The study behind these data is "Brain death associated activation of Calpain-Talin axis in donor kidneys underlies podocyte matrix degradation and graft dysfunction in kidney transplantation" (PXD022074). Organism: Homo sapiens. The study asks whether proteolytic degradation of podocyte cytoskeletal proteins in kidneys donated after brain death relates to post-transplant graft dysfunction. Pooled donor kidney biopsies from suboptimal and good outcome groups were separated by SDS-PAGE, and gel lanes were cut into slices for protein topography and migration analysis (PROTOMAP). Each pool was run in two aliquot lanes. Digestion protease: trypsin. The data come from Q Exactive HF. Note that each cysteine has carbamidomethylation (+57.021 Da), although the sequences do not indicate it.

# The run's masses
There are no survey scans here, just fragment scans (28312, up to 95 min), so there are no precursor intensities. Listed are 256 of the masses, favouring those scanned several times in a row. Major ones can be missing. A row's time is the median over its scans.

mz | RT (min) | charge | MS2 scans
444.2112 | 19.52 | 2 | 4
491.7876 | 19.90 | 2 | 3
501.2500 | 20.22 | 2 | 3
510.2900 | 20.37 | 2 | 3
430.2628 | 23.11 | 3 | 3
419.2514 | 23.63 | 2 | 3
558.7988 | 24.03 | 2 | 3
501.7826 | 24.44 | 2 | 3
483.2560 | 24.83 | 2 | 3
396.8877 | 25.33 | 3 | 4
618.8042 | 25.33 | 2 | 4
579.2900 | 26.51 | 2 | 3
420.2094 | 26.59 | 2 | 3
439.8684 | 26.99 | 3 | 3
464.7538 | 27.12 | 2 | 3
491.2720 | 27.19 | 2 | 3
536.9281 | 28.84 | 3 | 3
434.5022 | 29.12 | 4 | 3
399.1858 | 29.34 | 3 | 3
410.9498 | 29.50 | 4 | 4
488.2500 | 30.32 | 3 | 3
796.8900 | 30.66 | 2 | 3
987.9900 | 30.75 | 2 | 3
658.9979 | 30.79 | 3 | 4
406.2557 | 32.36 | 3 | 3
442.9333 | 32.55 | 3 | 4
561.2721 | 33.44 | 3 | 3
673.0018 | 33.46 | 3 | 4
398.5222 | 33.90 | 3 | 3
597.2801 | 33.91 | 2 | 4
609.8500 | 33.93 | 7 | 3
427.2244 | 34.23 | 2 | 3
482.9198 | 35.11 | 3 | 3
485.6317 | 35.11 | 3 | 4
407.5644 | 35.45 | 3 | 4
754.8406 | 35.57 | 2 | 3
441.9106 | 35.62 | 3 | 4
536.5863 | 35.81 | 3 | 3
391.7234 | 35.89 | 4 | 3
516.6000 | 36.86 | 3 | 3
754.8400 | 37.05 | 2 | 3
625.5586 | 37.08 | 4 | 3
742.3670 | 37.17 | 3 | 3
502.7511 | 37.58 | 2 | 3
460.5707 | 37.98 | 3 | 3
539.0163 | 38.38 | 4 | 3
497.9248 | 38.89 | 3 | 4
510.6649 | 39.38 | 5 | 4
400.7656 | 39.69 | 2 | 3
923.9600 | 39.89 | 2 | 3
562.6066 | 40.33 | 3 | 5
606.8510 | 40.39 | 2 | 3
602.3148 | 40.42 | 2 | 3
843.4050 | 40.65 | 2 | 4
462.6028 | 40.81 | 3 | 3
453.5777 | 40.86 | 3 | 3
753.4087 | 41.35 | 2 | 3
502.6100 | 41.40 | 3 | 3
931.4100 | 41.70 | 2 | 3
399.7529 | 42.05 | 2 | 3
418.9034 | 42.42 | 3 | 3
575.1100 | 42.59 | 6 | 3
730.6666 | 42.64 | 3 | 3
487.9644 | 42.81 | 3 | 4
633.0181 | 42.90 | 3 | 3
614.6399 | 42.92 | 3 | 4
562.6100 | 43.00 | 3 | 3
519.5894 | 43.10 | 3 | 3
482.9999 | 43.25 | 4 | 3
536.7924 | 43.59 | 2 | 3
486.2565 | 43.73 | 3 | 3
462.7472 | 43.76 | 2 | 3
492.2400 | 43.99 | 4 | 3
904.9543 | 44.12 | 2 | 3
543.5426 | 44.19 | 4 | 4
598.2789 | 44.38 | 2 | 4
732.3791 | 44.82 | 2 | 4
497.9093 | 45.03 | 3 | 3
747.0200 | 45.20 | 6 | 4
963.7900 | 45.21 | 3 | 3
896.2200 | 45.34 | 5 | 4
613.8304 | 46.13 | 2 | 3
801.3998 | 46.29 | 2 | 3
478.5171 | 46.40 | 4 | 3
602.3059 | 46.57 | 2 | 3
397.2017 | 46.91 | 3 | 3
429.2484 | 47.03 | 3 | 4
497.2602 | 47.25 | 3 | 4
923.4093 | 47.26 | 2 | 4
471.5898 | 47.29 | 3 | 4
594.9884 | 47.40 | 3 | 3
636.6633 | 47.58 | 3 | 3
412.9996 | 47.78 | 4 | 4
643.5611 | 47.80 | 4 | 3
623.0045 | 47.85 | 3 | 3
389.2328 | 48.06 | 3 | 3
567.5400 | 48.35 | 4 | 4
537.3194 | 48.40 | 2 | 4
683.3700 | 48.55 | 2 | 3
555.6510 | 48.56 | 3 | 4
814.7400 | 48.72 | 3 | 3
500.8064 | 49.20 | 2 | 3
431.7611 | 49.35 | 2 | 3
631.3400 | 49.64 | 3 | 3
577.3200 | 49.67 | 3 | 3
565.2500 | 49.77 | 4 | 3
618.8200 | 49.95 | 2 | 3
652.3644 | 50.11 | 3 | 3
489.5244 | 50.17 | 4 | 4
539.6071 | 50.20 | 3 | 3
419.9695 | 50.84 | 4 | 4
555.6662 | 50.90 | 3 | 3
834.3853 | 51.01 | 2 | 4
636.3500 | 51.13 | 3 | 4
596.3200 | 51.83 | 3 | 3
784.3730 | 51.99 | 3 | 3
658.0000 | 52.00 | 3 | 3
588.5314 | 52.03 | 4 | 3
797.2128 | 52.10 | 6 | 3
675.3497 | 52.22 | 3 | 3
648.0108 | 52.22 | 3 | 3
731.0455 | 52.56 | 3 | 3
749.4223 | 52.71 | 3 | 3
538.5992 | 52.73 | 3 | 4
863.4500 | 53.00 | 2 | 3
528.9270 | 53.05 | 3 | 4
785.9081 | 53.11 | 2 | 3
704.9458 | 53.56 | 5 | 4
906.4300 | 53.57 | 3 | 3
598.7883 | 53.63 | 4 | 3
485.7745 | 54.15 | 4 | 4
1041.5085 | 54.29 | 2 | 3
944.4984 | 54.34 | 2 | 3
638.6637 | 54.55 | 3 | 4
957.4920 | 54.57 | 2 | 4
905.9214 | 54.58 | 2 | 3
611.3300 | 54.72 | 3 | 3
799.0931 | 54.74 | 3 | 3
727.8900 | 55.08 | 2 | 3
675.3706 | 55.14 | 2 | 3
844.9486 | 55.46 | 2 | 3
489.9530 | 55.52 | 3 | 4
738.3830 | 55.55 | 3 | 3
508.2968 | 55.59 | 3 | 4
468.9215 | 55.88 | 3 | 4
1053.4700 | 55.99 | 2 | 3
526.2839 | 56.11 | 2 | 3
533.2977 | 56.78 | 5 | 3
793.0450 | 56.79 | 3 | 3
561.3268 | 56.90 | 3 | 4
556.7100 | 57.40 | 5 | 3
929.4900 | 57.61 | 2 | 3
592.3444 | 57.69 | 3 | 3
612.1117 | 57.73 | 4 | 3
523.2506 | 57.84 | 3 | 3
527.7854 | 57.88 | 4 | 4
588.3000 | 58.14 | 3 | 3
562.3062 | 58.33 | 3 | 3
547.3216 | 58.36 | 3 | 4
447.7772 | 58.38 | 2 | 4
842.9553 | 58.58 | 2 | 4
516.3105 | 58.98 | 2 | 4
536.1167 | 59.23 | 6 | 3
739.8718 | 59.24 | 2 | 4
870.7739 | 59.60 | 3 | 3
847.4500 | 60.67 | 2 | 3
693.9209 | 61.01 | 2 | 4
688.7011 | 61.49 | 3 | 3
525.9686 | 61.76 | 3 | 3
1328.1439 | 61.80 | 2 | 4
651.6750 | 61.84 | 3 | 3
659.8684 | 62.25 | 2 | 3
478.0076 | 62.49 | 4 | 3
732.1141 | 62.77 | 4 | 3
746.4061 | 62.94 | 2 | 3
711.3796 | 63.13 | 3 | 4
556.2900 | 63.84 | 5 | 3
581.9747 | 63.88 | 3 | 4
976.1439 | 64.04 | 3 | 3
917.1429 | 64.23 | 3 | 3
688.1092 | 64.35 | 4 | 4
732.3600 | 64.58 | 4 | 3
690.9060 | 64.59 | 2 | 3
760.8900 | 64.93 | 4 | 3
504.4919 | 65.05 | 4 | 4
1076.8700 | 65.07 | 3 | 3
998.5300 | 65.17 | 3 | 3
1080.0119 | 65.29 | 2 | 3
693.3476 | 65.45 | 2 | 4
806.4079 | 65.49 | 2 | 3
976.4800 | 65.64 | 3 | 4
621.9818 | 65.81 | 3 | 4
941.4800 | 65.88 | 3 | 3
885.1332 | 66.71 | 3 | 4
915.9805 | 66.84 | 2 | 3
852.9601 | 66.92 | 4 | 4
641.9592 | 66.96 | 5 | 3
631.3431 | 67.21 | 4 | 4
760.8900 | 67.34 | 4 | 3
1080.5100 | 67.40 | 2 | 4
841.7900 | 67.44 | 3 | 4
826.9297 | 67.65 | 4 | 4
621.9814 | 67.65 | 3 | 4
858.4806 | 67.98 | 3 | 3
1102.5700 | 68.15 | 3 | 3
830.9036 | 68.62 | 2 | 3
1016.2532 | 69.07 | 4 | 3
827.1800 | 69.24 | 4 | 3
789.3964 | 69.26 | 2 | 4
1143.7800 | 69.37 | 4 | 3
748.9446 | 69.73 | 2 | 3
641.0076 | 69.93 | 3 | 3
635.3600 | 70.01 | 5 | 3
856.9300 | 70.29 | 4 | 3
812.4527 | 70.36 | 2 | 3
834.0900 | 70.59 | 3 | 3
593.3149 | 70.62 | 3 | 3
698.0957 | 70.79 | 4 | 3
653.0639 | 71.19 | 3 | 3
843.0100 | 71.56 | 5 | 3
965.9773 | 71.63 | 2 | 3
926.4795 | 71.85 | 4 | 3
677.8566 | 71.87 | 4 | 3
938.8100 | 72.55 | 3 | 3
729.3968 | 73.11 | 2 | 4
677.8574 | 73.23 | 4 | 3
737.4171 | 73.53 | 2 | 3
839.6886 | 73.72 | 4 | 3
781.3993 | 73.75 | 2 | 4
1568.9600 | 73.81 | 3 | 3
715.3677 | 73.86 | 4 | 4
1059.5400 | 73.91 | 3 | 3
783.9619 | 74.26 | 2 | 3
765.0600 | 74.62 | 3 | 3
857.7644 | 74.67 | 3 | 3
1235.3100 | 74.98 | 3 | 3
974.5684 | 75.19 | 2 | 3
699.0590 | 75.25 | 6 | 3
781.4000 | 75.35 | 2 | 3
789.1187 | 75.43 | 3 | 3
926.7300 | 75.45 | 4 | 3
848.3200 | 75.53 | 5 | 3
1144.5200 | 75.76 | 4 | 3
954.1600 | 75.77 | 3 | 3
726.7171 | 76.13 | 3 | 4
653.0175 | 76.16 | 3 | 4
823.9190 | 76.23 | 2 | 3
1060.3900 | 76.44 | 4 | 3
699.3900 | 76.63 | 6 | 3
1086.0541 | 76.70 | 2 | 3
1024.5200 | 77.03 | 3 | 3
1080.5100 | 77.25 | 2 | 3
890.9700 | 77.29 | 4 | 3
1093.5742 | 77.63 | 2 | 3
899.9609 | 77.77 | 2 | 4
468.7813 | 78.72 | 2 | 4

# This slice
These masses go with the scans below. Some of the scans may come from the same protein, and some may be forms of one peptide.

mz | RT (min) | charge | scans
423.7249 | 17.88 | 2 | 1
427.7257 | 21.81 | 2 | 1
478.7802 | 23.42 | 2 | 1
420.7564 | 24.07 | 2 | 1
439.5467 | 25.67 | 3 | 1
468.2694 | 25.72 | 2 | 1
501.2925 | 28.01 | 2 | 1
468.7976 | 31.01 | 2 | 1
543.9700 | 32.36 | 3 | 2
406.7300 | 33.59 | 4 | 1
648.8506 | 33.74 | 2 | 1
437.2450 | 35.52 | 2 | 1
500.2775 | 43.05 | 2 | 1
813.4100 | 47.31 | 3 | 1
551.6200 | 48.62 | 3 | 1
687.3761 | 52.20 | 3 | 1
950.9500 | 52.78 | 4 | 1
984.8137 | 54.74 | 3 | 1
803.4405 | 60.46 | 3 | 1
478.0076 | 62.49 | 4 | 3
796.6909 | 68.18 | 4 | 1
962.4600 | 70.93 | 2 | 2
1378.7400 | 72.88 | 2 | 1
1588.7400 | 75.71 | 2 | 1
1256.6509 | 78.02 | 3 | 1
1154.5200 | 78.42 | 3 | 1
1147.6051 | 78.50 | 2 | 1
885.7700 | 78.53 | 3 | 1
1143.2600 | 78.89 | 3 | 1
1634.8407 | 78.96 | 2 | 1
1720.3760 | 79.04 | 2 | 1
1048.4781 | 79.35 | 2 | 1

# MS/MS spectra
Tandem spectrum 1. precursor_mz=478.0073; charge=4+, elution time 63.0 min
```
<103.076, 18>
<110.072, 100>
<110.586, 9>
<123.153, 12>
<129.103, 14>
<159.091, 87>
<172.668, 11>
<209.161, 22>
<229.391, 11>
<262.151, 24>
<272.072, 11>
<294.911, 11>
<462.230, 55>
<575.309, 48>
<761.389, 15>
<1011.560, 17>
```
Assignments: imm H = 110.072, imm W = 159.091, y_2 = 262.151, y_4 = 462.230, y_5 = 575.309, y_6 = 761.389, b_9 = 1011.560
Peptide call: KLYAHEVVAHWIAESR
Probability correct: 0.90
Protein: Acyl-CoA dehydrogenase family member 11 (ACAD11, Q709F0)

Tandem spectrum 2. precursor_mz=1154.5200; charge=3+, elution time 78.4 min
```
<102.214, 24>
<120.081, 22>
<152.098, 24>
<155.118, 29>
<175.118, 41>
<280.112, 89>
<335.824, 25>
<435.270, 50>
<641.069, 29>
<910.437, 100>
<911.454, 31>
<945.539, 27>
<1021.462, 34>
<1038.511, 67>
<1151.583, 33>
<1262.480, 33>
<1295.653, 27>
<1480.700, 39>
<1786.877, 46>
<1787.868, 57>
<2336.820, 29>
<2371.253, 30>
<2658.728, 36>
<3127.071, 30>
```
Assignments: imm F = 120.081, y_1 = 175.118, a_2 = 280.112, y_3 = 435.270, y_7 = 910.437, y_8-17 = 1021.462, y_8 = 1038.511, y_9 = 1151.583, y_12 = 1480.700
Peptide call: CFQQDDAHIFCTTDQLEAEIQSCLDFLR with an M+1 precursor
Probability correct: 0.55
Next best: other (0.45)
Protein: Threonine--tRNA ligase, mitochondrial (TARS2, Q9BW92), if the peptide is right

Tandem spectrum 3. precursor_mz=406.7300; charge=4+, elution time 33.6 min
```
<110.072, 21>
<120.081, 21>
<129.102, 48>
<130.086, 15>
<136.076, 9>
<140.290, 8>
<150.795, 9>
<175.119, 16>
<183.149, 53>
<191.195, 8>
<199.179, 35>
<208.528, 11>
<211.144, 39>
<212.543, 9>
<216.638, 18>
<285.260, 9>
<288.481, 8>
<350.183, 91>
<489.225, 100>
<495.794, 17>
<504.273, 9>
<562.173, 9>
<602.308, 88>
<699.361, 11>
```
Assignments: no assignments
Peptide call: unassigned

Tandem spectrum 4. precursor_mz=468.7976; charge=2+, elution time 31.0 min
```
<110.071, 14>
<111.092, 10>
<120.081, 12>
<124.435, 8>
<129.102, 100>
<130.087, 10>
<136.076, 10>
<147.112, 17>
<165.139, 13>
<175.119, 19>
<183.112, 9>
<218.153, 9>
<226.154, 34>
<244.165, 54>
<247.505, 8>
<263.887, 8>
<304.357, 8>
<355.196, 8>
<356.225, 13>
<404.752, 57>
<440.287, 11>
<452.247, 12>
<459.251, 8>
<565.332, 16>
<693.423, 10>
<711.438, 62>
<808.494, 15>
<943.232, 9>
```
Assignments: y_1-18 = 129.102, y_1-17 = 130.087, y_1 = 147.112, b_2 = 226.154, y_2 = 244.165, internal-PGSL = 355.196, y_7(2+) = 356.225, y_8(2+) = 404.752, internal-PPGSL = 452.247, internal-PPGSLL = 565.332, b_7 = 693.423, y_7 = 711.438, y_8 = 808.494
Peptide call: KPPGSLLPK
Probability correct: 0.99
Protein: Acyl-CoA dehydrogenase family member 11 (ACAD11, Q709F0)

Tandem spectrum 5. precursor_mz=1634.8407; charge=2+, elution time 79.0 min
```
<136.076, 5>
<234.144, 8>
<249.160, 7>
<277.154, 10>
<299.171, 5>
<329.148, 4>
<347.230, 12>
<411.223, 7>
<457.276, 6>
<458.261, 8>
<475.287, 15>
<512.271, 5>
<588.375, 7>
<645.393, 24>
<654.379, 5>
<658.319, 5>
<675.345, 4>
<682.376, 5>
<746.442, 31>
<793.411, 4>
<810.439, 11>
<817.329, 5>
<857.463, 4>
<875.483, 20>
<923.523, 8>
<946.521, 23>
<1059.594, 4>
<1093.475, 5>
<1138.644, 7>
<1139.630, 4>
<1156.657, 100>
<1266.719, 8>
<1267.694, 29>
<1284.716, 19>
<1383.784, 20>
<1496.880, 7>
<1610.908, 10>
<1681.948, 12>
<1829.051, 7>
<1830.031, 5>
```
Assignments: imm Y = 136.076, y_2 = 234.144, a_2 = 249.160, b_2 = 277.154, internal-ANI = 299.171, y_3 = 347.230, internal-PLAE = 411.223, y_4-18 = 457.276, y_4-17 = 458.261, y_4 = 475.287, internal-PLAET = 512.271, y_5 = 588.375, y_6 = 645.393, b_6-17 = 658.319, b_6 = 675.345, y_7 = 746.442, y_8-18 = 857.463, y_8 = 875.483, y_9 = 946.521, y_10 = 1059.594, b_10 = 1093.475, y_11-18 = 1138.644, y_11-17 = 1139.630, y_11 = 1156.657, y_12-18 = 1266.719, y_12-17 = 1267.694, y_12 = 1284.716, y_13 = 1383.784, y_14 = 1496.880, y_15 = 1610.908, y_16 = 1681.948
Peptide call: YLLGNNSSEDSFLFANIVQPLAETGLQLSK
Probability correct: 0.99
Protein: Acyl-CoA dehydrogenase family member 11 (ACAD11, Q709F0)

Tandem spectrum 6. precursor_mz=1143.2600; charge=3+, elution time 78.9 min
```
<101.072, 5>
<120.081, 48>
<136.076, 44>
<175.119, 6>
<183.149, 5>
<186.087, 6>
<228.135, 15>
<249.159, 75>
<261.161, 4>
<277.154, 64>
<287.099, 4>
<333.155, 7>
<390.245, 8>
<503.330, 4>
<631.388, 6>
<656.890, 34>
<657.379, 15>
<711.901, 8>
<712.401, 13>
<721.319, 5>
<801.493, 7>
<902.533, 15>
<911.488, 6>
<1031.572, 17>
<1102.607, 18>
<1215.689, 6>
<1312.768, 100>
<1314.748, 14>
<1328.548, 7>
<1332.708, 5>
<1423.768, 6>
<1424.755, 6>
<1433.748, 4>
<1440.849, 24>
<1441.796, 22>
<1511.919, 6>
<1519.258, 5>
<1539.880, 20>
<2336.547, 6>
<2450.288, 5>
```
Assignments: imm Q = 101.072, imm F = 120.081, imm Y = 136.076, y_1 = 175.119, internal-VQ = 228.135, a_2 = 249.159, internal-FL = 261.161, b_2 = 277.154, b_3 = 390.245, y_4 = 503.330, y_5 = 631.388, y_12(2+) = 656.890, y_13-18(2+) = 711.901, y_13-17(2+) = 712.401, y_7 = 801.493, y_8 = 902.533, y_9 = 1031.572, y_10 = 1102.607, y_11 = 1215.689, y_12 = 1312.768, y_24(2+) = 1332.708, y_13-17 = 1423.768, y_14 = 1539.880
Peptide call: YLLGNNSSEDSFLFAN[Deamidated]IVQPLAETGLQLSKR with an M+2 precursor
Probability correct: 0.25
Next best: YLLGNN[Deamidated]SSEDSFLFANIVQPLAETGLQLSKR with an M+2 precursor (0.20); YLLGN[Deamidated]NSSEDSFLFANIVQPLAETGLQLSKR with an M+2 precursor (0.20); YLLGNNSSEDSFLFANIVQ[Deamidated]PLAETGLQLSKR with an M+2 precursor (0.15); other (0.20)
Protein: Acyl-CoA dehydrogenase family member 11 (ACAD11, Q709F0)

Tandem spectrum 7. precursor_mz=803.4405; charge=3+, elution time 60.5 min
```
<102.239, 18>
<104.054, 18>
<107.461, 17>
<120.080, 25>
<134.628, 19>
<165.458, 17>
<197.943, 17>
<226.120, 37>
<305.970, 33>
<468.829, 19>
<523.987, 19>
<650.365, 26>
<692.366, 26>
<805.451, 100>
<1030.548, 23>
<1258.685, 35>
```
Assignments: imm F = 120.080, y_5 = 650.365, b_6 = 692.366, b_7 = 805.451, b_9 = 1030.548, b_11 = 1258.685
Peptide call: RTFSTVLPQIDTTGQLFVQTR
Probability correct: 0.90
Protein: Acyl-CoA dehydrogenase family member 11 (ACAD11, Q709F0)

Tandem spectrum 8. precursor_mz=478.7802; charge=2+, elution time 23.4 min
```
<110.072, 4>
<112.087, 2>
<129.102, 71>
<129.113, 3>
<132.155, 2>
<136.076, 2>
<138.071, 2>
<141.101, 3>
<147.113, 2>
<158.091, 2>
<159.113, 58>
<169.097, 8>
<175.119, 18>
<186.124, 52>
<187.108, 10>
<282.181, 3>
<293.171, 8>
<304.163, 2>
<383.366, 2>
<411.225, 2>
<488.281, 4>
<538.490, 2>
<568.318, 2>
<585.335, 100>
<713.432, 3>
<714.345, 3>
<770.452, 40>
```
Assignments: imm R-17 = 112.087, imm R = 129.113, y_1-17 = 158.091, a_2 = 159.113, b_2-18 = 169.097, y_1 = 175.119, internal-GK = 186.124, b_2 = 187.108, internal-PAL = 282.181, y_5(2+) = 293.171, y_2 = 304.163, internal-PALE = 411.225, y_4 = 488.281, y_5-17 = 568.318, y_5 = 585.335, y_6 = 713.432, y_7 = 770.452
Peptide call: SVGKPALER
Probability correct: 0.99
Protein: Dipeptidyl peptidase 3 (DPP3, Q9NY33)

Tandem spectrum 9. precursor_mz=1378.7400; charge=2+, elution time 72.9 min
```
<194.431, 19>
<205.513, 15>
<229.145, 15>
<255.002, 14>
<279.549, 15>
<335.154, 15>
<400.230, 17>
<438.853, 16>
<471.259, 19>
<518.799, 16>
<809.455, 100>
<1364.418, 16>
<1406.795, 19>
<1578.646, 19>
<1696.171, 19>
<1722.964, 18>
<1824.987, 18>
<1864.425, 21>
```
Assignments: y_3 = 400.230, b_5 = 471.259, y_8 = 809.455, y_15 = 1406.795, y_18 = 1722.964
Peptide call: ATVAQFNTVTGCVLGSVLGAPGLAAPQR with an M+1 precursor
Probability correct: 0.55
Next best: other (0.45)
Protein: Ral guanine nucleotide dissociation stimulator-like 3 (RGL3, Q3MIN7), if the peptide is right

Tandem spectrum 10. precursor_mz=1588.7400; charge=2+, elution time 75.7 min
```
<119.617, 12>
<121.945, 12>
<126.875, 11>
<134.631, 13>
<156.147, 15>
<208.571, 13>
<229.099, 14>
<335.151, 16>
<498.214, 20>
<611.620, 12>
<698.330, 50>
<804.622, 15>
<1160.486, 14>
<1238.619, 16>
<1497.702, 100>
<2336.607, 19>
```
Assignments: internal-PM = 229.099, y_2 = 335.151, y_3 = 498.214, y_5 = 698.330, y_12 = 1497.702
Peptide call: TVPMINQGSYSENSGIPSMEELISIYCR with an M+1 precursor
Probability correct: 0.40
Next best: TVPMIN[Deamidated]QGSYSENSGIPSMEELISIYCR (0.10); TVPMINQGSYSEN[Deamidated]SGIPSMEELISIYCR (0.10); other (0.40)
Protein: Acyl-CoA dehydrogenase family member 11 (ACAD11, Q709F0), if the peptide is right

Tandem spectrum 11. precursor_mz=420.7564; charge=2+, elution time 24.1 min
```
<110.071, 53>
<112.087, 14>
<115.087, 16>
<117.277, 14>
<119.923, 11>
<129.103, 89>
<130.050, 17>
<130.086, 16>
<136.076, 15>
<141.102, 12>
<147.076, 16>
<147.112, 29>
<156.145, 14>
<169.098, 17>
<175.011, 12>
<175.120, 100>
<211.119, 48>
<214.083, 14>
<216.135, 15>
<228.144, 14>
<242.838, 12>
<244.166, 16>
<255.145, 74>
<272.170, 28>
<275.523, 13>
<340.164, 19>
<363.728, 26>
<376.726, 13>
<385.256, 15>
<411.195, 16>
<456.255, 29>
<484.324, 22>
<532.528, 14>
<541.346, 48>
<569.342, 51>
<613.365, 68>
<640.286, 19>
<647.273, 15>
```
Assignments: imm R-17 = 112.087, y_1 = 175.120, b_2-17 = 211.119, b_2 = 228.144, y_2-17 = 255.145, y_2 = 272.170, b_3-17 = 340.164, y_6-17(2+) = 376.726, y_3 = 385.256, b_4 = 456.255, y_4 = 484.324, a_5 = 541.346, b_5 = 569.342, y_5 = 613.365
Peptide call: AREVIPR
Probability correct: 0.95
Protein: Ectonucleoside triphosphate diphosphohydrolase 1 (ENTPD1, P49961) (or a close relative)

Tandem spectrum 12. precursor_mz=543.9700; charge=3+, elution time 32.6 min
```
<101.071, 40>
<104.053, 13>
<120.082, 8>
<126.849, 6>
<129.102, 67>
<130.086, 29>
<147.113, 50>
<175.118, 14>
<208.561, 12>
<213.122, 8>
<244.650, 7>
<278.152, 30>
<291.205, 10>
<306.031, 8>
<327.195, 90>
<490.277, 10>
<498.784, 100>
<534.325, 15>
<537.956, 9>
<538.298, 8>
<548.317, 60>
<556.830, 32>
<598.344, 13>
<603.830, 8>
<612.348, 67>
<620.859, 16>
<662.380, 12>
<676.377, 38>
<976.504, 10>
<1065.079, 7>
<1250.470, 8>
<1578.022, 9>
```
Assignments: no assignments
Peptide call: no confident match

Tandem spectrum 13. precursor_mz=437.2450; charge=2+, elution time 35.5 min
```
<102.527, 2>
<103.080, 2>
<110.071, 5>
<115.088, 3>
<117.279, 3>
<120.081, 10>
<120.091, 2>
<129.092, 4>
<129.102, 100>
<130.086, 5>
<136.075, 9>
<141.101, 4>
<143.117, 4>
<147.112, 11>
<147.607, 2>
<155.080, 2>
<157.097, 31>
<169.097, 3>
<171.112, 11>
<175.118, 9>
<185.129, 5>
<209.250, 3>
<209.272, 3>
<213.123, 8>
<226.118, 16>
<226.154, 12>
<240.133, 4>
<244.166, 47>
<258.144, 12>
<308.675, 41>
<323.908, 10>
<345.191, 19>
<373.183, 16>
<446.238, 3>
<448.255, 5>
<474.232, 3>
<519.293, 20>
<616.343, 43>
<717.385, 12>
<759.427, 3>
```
Assignments: imm F = 120.081, a_2 = 129.102, y_1-17 = 130.086, internal-PA-28 = 141.101, y_1 = 147.112, b_2 = 157.097, internal-PA = 169.097, internal-PAG = 226.118, y_2-18 = 226.154, b_3-18 = 240.133, y_2 = 244.166, b_3 = 258.144, y_6(2+) = 308.675, internal-PAGF = 373.183, y_4 = 448.255, y_5 = 519.293, y_6 = 616.343, y_7 = 717.385
Peptide call: GVTPAGFPK
Probability correct: 0.99
Protein: Palladin (PALLD, Q8WX93)

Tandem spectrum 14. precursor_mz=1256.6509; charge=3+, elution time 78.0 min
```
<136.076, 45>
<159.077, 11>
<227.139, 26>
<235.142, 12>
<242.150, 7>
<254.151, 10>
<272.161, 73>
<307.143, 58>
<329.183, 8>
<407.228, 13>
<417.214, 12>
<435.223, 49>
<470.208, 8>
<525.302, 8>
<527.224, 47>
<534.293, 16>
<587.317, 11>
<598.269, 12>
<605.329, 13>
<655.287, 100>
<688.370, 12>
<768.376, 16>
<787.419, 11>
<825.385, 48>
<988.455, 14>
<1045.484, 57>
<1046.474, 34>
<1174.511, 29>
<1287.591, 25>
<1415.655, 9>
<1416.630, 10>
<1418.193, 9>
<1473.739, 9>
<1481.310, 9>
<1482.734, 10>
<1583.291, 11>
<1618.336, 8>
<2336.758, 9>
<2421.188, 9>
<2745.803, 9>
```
Assignments: imm Y = 136.076, b_2 = 159.077, internal-QL = 242.150, b_3-18 = 254.151, b_3 = 272.161, y_2 = 307.143, internal-IQS = 329.183, a_4 = 407.228, b_4-18 = 417.214, b_4 = 435.223, y_3 = 470.208, y_4 = 527.224, b_5 = 534.293, b_6-18 = 587.317, y_5 = 598.269, b_6 = 605.329, y_6 = 655.287, b_7-18 = 688.370, y_7 = 768.376, b_8-18 = 787.419, y_8 = 825.385, y_9 = 988.455, y_10 = 1045.484, y_11 = 1174.511, y_12 = 1287.591, y_13 = 1415.655, y_27-17(2+) = 1473.739, y_22 = 2421.188
Peptide call: SAIYVATVETLAQLHSLNIQSLQLEGYGIGAGYCK
Probability correct: 0.99
Protein: Acyl-CoA dehydrogenase family member 11 (ACAD11, Q709F0)

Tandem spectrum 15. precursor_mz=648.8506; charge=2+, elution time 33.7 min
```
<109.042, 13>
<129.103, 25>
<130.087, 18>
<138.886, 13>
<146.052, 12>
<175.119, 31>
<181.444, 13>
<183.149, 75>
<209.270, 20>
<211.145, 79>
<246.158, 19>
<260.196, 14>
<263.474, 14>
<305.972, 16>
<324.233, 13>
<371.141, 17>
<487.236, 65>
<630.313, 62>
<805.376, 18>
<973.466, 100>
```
Assignments: y_1 = 175.119, a_2 = 183.149, b_2 = 211.145, y_2 = 246.158, b_3 = 324.233, y_9(2+) = 487.236, y_7 = 805.376, y_9 = 973.466
Peptide call: IPLPAQQSSEAR
Probability correct: 0.90
Protein: Ral guanine nucleotide dissociation stimulator-like 3 (RGL3, Q3MIN7)

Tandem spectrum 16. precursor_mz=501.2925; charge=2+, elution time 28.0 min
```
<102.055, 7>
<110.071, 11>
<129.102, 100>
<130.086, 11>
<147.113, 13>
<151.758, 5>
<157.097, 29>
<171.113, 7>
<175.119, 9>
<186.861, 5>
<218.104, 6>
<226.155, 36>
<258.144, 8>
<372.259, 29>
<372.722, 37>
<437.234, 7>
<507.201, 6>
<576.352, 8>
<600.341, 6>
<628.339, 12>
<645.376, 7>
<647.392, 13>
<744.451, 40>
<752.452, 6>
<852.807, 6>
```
Relative to scan 13, this peptide measures about 128.10 Da heavier. Shared peaks include that scan's b_2, b_3 and y_1. Moved by the same mass, divided by the ion's charge: that scan's y_2 to 372.259 (y_3 here), y_4 to 576.352 (y_5 here), y_5 to 647.392 (y_6 here), y_6 to 744.451 (y_7 here), y_6(2+) to 372.722 (y_7(2+) here).
Assignments: a_2 = 129.102, y_1-17 = 130.086, y_1 = 147.113, b_2 = 157.097, internal-PK = 226.155, b_3 = 258.144, y_3 = 372.259, y_7(2+) = 372.722, y_5 = 576.352, y_6 = 647.392, y_7 = 744.451
Peptide call: GVTPAGFPKK
Probability correct: 0.99
Protein: Palladin (PALLD, Q8WX93)

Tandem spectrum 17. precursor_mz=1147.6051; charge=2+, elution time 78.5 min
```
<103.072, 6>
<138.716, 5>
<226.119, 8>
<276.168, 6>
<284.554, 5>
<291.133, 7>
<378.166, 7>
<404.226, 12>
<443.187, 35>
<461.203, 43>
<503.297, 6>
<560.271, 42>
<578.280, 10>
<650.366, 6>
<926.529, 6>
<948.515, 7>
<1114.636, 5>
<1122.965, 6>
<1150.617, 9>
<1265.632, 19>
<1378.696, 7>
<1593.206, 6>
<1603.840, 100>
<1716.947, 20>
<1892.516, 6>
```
Assignments: internal-PQ = 226.119, y_2 = 276.168, b_2 = 291.133, b_3 = 378.166, y_3 = 404.226, b_4-18 = 461.203, y_4 = 503.297, b_5-18 = 560.271, b_5 = 578.280, y_5 = 650.366, y_8 = 948.515, y_10 = 1150.617, y_11 = 1265.632, y_14 = 1603.840, y_15 = 1716.947
Peptide call: [Acetyl]-TFSTVLPQIDTTGQLFVQTR
Probability correct: 0.85
Next best: other (0.15)
Protein: Acyl-CoA dehydrogenase family member 11 (ACAD11, Q709F0)

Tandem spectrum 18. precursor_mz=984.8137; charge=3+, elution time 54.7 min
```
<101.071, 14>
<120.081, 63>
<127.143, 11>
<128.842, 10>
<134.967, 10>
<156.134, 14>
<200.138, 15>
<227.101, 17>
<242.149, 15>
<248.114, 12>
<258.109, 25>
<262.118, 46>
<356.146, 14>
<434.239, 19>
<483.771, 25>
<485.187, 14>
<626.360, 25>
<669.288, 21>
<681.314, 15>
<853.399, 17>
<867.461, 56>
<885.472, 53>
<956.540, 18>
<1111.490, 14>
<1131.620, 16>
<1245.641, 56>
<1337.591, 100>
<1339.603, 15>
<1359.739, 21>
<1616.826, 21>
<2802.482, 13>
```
Assignments: imm Q = 101.071, imm F = 120.081, internal-EP = 227.101, internal-IQ = 242.149, internal-QE = 258.109, internal-FN = 262.118, b_9-18(2+) = 434.239, b_10-18(2+) = 483.771, internal-EPEE = 485.187, b_6 = 626.360, y_11(2+) = 669.288, y_5 = 681.314, y_7 = 853.399, b_9-18 = 867.461, b_9 = 885.472, y_9 = 1111.490, b_11 = 1131.620, b_12 = 1245.641, y_11 = 1337.591
Peptide call: RLLGADSATVFNIQEPEEETANQEYK
Probability correct: 0.90
Protein: Palladin (PALLD, Q8WX93)

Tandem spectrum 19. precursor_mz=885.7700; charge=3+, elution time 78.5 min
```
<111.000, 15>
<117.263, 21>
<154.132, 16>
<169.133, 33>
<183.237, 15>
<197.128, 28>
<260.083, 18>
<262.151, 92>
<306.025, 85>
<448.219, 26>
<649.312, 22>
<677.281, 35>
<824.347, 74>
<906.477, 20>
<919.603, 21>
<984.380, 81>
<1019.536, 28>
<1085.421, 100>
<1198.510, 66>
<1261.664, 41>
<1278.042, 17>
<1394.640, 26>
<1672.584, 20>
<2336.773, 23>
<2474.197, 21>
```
Assignments: internal-PV-28 = 169.133, internal-PV = 197.128, b_3 = 260.083, y_2 = 262.151, y_4 = 448.219, b_6 = 649.312, y_6 = 677.281, y_7 = 824.347, y_8 = 984.380, b_9 = 1019.536, y_9 = 1085.421, y_10 = 1198.510, b_11 = 1261.664, y_12 = 1394.640
Peptide call: DSGLYLKELIEPVLTCFNDADSR
Probability correct: 0.99
Protein: Protein VAC14 homolog (VAC14, Q08AM6)

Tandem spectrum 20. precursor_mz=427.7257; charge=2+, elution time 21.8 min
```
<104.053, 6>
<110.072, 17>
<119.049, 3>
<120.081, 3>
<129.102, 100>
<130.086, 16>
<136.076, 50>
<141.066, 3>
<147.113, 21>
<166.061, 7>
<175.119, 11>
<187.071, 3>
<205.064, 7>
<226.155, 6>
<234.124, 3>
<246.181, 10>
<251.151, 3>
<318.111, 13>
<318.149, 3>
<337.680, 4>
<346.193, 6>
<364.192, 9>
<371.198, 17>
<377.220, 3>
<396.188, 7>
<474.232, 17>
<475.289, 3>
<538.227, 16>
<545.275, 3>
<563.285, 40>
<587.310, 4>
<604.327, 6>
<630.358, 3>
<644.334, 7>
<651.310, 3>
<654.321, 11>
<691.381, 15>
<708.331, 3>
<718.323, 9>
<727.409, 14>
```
Assignments: imm M = 104.053, y_1-18 = 129.102, y_1-17 = 130.086, imm Y = 136.076, y_1 = 147.113, y_2 = 246.181, internal-GEM = 318.111, y_6-17(2+) = 337.680, y_6(2+) = 346.193, y_3 = 377.220, y_5-18 = 545.275, y_5 = 563.285, y_6 = 691.381, b_6 = 708.331
Peptide call: YKGEMVK
Probability correct: 0.95
Protein: mRNA (2'-O-methyladenosine-N(6)-)-methyltransferase (PCIF1, Q9H4Z3)

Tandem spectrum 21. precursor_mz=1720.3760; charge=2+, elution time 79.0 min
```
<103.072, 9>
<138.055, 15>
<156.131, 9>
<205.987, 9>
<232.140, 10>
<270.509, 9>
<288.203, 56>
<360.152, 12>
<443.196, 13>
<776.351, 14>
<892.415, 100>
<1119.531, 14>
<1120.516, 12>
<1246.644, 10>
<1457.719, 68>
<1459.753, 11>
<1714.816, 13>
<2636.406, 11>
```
Assignments: y_2 = 288.203, y_7 = 892.415, y_9 = 1119.531, y_13 = 1457.719
Peptide call: FLTPDFTSLDVLTFAGSGIPAGINIPNYDDLR
Probability correct: 0.60
Next best: other (0.40)
Protein: Dipeptidyl peptidase 3 (DPP3, Q9NY33), if the peptide is right

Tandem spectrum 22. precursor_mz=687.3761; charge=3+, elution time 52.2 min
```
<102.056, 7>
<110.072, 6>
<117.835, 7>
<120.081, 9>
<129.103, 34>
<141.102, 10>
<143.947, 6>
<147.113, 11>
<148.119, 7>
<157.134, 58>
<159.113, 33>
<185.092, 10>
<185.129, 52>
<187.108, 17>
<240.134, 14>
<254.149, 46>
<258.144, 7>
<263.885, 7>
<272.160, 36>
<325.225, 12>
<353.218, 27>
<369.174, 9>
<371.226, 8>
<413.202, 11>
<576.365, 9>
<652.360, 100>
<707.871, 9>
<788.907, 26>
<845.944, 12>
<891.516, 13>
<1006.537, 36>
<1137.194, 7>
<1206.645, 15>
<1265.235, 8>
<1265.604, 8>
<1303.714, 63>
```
Assignments: imm E = 102.056, y_1-18 = 129.103, y_1 = 147.113, a_2 = 157.134, internal-SV-28 = 159.113, internal-PS = 185.092, b_2 = 185.129, internal-SV = 187.108, internal-ASV-18 = 240.134, b_3-18 = 254.149, internal-ASV = 258.144, b_3 = 272.160, b_4-18 = 353.218, b_4 = 371.226, internal-PSLD = 413.202, y_5 = 576.365, y_12(2+) = 652.360, y_13-18(2+) = 707.871, y_15(2+) = 788.907, y_8 = 891.516, y_9 = 1006.537, y_11 = 1206.645, y_12 = 1303.714
Peptide call: LASVLGSEPSLDSEVTSKLK
Probability correct: 0.99
Protein: Dipeptidyl peptidase 3 (DPP3, Q9NY33)

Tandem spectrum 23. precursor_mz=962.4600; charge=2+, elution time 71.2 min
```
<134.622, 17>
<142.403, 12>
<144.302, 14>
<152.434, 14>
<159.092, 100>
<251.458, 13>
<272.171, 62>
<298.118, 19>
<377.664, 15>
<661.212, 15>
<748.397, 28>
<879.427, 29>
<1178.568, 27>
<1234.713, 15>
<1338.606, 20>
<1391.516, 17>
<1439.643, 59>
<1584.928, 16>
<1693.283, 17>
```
Assignments: imm W = 159.092, y_2 = 272.171, y_6 = 748.397, y_7 = 879.427, y_10 = 1178.568, y_11 = 1338.606, y_12 = 1439.643
Peptide call: GLWQTCGELMFSLEPR
Probability correct: 0.90
Protein: Dipeptidyl peptidase 3 (DPP3, Q9NY33)

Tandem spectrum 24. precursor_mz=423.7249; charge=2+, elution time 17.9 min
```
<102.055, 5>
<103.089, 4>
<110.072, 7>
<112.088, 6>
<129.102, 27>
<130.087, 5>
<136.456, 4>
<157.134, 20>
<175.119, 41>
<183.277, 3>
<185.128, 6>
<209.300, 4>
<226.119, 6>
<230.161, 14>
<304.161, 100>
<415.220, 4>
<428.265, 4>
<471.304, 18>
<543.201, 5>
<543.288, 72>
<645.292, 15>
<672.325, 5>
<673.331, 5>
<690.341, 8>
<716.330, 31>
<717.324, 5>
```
Assignments: imm E = 102.055, imm R-17 = 112.088, a_2 = 157.134, y_1 = 175.119, b_2 = 185.128, y_2 = 304.161, b_4 = 428.265, b_5 = 543.288, y_5-17 = 645.292, b_6 = 672.325, y_6-17 = 716.330
Peptide call: IASRDER
Probability correct: 0.65
Next best: other (0.35)
Protein: Synaptopodin-2 (SYNPO2, Q9UMS6), if the peptide is right

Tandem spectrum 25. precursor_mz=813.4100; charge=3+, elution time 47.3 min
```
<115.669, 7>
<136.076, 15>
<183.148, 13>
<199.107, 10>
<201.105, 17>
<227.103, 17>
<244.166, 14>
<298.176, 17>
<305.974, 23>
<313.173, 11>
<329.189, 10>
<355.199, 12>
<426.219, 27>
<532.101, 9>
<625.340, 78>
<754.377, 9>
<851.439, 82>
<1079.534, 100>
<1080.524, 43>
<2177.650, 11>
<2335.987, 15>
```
Assignments: imm Y = 136.076, internal-EP-28 = 199.107, internal-EP = 227.103, internal-PLS = 298.176, y_6(2+) = 313.173, y_3 = 329.189, y_8(2+) = 426.219, y_6 = 625.340, y_7 = 754.377, y_8 = 851.439, y_10 = 1079.534
Peptide call: GEPLSPEKYVTSAPMPEPQAPGR
Probability correct: 0.55
Next best: other (0.45)
Protein: Immunoglobulin mu heavy chain (P0DOX6), if the peptide is right

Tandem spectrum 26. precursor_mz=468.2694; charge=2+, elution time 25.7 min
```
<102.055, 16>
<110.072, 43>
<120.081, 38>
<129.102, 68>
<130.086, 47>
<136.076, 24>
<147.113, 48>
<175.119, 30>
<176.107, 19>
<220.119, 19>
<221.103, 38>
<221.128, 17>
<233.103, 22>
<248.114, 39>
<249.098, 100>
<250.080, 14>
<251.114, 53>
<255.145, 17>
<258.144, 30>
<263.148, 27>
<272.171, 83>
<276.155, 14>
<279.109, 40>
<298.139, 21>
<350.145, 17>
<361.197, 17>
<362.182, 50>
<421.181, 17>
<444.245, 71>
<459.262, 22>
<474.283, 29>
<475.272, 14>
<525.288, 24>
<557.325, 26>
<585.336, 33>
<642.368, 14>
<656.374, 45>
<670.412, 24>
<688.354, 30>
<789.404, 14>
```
Assignments: imm E = 102.055, imm H = 110.072, y_1-18 = 129.102, y_1-17 = 130.086, y_1 = 147.113, b_2-18 = 248.114, b_2-17 = 249.098, y_2-18 = 258.144, y_2 = 276.155, internal-PAE = 298.139, b_3-18 = 361.197, b_3-17 = 362.182, y_4 = 444.245, precursor-18(2+) = 459.262, b_4-18 = 474.283, y_5 = 557.325, b_6-18 = 642.368, y_6 = 670.412
Peptide call: QHILPAEK
Probability correct: 0.99
Protein: Acyl-CoA dehydrogenase family member 11 (ACAD11, Q709F0)

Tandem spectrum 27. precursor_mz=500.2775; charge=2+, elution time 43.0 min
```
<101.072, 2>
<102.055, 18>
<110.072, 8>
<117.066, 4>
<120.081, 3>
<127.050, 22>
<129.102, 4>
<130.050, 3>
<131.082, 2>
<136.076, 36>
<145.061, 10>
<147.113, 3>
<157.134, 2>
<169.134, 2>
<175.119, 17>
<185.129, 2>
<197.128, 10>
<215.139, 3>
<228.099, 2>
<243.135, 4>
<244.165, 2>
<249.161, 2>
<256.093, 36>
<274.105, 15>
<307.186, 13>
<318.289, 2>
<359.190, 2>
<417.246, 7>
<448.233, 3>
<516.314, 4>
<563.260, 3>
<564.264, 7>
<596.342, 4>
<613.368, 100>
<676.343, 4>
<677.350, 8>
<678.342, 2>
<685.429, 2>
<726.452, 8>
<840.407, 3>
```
Assignments: imm E = 102.055, a_2 = 117.066, b_2-18 = 127.050, b_2 = 145.061, internal-PV-28 = 169.134, y_1 = 175.119, internal-PV = 197.128, internal-EL-28 = 215.139, internal-EL = 243.135, b_3-18 = 256.093, b_3 = 274.105, y_5(2+) = 307.186, y_3 = 417.246, y_4 = 516.314, y_5-17 = 596.342, y_5 = 613.368, y_6 = 726.452
Peptide call: GSELPVLER
Probability correct: 0.99
Protein: Threonine--tRNA ligase, mitochondrial (TARS2, Q9BW92)

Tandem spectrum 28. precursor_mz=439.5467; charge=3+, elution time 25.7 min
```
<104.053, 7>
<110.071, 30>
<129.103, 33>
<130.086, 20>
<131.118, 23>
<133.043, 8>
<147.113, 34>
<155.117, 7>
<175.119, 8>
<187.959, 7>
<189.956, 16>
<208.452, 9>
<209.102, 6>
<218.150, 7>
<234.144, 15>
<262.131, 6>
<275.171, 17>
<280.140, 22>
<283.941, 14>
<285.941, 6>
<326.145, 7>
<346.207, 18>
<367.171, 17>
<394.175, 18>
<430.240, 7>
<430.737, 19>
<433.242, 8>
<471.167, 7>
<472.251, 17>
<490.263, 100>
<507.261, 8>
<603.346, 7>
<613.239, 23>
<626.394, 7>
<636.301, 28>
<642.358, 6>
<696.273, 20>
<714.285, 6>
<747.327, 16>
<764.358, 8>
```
Assignments: imm M = 104.053, imm H = 110.071, y_1-18 = 129.103, y_1-17 = 130.086, y_1 = 147.113, internal-AH = 209.102, y_2 = 218.150, b_3-18 = 262.131, y_3 = 275.171, b_3 = 280.140, y_4 = 346.207, b_4 = 367.171, y_5 = 433.242, internal-HSMD = 471.167, y_6-18 = 472.251, y_6 = 490.263, y_7 = 603.346, b_6 = 613.239, b_7-18 = 696.273, b_7 = 714.285
Peptide call: AAHSMDTLGSAGAK
Probability correct: 0.99
Protein: Acyl-CoA dehydrogenase family member 11 (ACAD11, Q709F0)

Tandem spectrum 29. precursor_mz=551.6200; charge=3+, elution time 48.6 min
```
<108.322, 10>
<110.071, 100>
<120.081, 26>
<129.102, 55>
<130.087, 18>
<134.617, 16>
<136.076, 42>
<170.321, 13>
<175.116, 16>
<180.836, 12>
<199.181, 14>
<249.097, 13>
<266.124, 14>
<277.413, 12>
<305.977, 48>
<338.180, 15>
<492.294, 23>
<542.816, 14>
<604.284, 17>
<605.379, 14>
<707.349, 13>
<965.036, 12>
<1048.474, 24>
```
Assignments: imm H = 110.071, imm F = 120.081, imm Y = 136.076, y_1 = 175.116, b_2-17 = 249.097, b_2 = 266.124, y_2 = 338.180, b_4 = 492.294, y_4 = 604.284, b_5 = 605.379, y_8 = 1048.474
Peptide call: HQLILPAFEHEYR
Probability correct: 0.80
Next best: other (0.20)
Protein: mRNA (2'-O-methyladenosine-N(6)-)-methyltransferase (PCIF1, Q9H4Z3), if the peptide is right

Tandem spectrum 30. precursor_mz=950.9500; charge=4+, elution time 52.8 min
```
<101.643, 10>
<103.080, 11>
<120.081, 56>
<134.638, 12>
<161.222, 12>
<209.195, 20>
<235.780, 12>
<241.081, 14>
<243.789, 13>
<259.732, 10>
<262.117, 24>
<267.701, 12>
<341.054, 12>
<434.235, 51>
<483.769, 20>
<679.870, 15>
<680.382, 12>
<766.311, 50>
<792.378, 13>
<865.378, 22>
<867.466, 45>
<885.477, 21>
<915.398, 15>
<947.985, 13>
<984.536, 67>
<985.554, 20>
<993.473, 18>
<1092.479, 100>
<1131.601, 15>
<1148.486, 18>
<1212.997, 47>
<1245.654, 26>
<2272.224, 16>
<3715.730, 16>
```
Assignments: imm F = 120.081, internal-FN = 262.117, b_9-18(2+) = 434.235, b_10-18(2+) = 483.769, b_13(2+) = 679.870, y_6 = 766.311, y_7 = 865.378, b_9-18 = 867.466, b_9 = 885.477, b_10 = 984.536, y_8 = 993.473, y_18(2+) = 1092.479, b_11 = 1131.601, y_19-17(2+) = 1148.486, b_12 = 1245.654
Peptide call: RLLGADSATVFNIQEPEEETANQEYKVSSCEQR with an M+2 precursor
Probability correct: 0.50
Next best: RLLGADSATVFNIQEPEEETAN[Deamidated]QEYKVSSCEQR with an M+1 precursor (0.25); RLLGADSATVFNIQ[Deamidated]EPEEETANQEYKVSSCEQR with an M+1 precursor (0.10); RLLGADSATVFNIQEPEEETANQ[Deamidated]EYKVSSCEQR with an M+1 precursor (0.05)
Protein: Palladin (PALLD, Q8WX93)

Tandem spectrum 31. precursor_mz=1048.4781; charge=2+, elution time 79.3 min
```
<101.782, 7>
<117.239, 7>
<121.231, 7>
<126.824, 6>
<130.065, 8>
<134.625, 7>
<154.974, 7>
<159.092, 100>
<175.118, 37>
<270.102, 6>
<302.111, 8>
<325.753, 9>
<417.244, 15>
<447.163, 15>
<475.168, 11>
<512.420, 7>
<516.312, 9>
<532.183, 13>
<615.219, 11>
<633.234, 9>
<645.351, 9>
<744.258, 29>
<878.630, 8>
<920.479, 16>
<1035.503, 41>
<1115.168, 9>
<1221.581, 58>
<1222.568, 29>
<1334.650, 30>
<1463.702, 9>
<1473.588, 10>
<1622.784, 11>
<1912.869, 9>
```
Assignments: imm W = 159.092, y_1 = 175.118, internal-DW = 302.111, y_3 = 417.244, a_3 = 447.163, b_3 = 475.168, y_4 = 516.312, b_4 = 532.183, b_5-18 = 615.219, b_5 = 633.234, y_5 = 645.351, b_6-18 = 744.258, y_7 = 920.479, y_8 = 1035.503, y_9 = 1221.581, y_10 = 1334.650, y_11 = 1463.702
Peptide call: [Acetyl]-MDWGTELWDQFEVLER
Probability correct: 0.99
Protein: Cdc42-interacting protein 4 (TRIP10, Q15642)

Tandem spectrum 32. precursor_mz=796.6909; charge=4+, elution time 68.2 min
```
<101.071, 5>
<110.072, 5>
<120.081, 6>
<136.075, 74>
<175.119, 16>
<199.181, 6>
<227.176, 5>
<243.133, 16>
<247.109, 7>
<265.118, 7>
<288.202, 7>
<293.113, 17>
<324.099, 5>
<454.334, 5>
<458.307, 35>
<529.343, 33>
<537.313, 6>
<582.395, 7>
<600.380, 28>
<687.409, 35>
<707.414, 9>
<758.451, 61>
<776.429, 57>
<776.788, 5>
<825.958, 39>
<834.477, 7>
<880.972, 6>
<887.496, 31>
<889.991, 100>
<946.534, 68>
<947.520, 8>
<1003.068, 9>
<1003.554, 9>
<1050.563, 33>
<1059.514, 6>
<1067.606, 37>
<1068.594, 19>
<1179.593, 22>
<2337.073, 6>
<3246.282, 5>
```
Assignments: imm Q = 101.071, imm Y = 136.075, y_1 = 175.119, internal-LI-28 = 199.181, internal-LI = 227.176, internal-LE = 243.133, internal-EY-28 = 265.118, y_2 = 288.202, internal-EY = 293.113, b_4 = 454.334, y_4 = 458.307, y_5 = 529.343, b_5 = 582.395, y_6 = 600.380, y_7 = 687.409, y_8 = 758.451, b_14(2+) = 776.429, b_15(2+) = 825.958, b_16-18(2+) = 880.972, y_9 = 887.496, b_16(2+) = 889.991, b_17(2+) = 946.534, b_18(2+) = 1003.068, y_10 = 1050.563, b_19(2+) = 1067.606, y_11 = 1179.593
Peptide call: KLIVQPNTRLEGSDVQLLEYEASAAGLIR
Probability correct: 0.99
Protein: Dipeptidyl peptidase 3 (DPP3, Q9NY33)

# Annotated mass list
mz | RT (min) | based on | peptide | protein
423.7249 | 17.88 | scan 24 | IASRDER (uncertain) | SYNPO2, if the peptide is right
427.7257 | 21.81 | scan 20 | YKGEMVK | PCIF1
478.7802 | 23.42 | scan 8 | SVGKPALER | DPP3
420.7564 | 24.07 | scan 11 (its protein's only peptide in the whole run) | AREVIPR | ENTPD1 (or a close relative) (rests on one peptide)
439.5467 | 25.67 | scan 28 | AAHSMDTLGSAGAK | ACAD11
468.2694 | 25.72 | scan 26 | QHILPAEK | ACAD11
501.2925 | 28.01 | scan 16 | GVTPAGFPKK | PALLD
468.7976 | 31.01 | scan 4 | KPPGSLLPK | ACAD11
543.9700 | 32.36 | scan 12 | unassigned | -
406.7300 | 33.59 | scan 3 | unassigned | -
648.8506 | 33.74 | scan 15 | IPLPAQQSSEAR | RGL3
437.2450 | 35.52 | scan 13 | GVTPAGFPK | PALLD
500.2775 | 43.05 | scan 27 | GSELPVLER | TARS2
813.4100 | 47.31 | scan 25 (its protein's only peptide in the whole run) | GEPLSPEKYVTSAPMPEPQAPGR (uncertain) | Immunoglobulin mu heavy chain (P0DOX6), if the peptide is right (rests on one peptide)
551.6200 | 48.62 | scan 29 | HQLILPAFEHEYR (uncertain) | PCIF1, if the peptide is right
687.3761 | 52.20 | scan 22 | LASVLGSEPSLDSEVTSKLK | DPP3
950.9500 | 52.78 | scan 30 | RLLGADSATVFNIQEPEEETANQEYKVSSCEQR with an M+2 precursor (uncertain) | PALLD
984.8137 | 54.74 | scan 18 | RLLGADSATVFNIQEPEEETANQEYK | PALLD
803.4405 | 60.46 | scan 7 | RTFSTVLPQIDTTGQLFVQTR | ACAD11
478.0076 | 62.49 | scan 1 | KLYAHEVVAHWIAESR | ACAD11
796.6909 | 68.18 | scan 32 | KLIVQPNTRLEGSDVQLLEYEASAAGLIR | DPP3
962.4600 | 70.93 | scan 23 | GLWQTCGELMFSLEPR | DPP3
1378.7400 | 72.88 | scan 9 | ATVAQFNTVTGCVLGSVLGAPGLAAPQR with an M+1 precursor (uncertain) | RGL3, if the peptide is right
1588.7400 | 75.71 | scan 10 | TVPMINQGSYSENSGIPSMEELISIYCR with an M+1 precursor (only a guess) | ACAD11, if the peptide is right
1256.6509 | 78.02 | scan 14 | SAIYVATVETLAQLHSLNIQSLQLEGYGIGAGYCK | ACAD11
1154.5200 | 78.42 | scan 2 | CFQQDDAHIFCTTDQLEAEIQSCLDFLR with an M+1 precursor (uncertain) | TARS2, if the peptide is right
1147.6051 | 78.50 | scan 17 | [Acetyl]-TFSTVLPQIDTTGQLFVQTR | ACAD11
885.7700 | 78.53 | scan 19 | DSGLYLKELIEPVLTCFNDADSR | VAC14
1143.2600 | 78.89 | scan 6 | YLLGNNSSEDSFLFAN[Deamidated]IVQPLAETGLQLSKR with an M+2 precursor (uncertain) | ACAD11
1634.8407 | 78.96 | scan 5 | YLLGNNSSEDSFLFANIVQPLAETGLQLSK | ACAD11
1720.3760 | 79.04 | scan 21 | FLTPDFTSLDVLTFAGSGIPAGINIPNYDDLR (uncertain) | DPP3, if the peptide is right
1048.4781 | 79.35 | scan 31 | [Acetyl]-MDWGTELWDQFEVLER | TRIP10

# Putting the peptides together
- Scans 1, 4, 5, 6, 7, 14, 17, 26 and 28: 9 peptides of Acyl-CoA dehydrogenase family member 11 (ACAD11, Q709F0). These scans cover residues 72-80, 143-177, 327-377, 392-399, 663-678 and 691-704 of its 780 residues. Scan 10 may belong here too.
- Scans 8, 22, 23 and 32: 4 peptides of Dipeptidyl peptidase 3 (DPP3, Q9NY33). These scans cover residues 142-157, 216-235, 612-620 and 670-698 of its 737 residues. Scan 21 may belong here too.
- Scans 13, 16, 18 and 30: 4 peptides of Palladin (PALLD, Q8WX93). These scans cover residues 875-884 and 935-967 of its 1383 residues.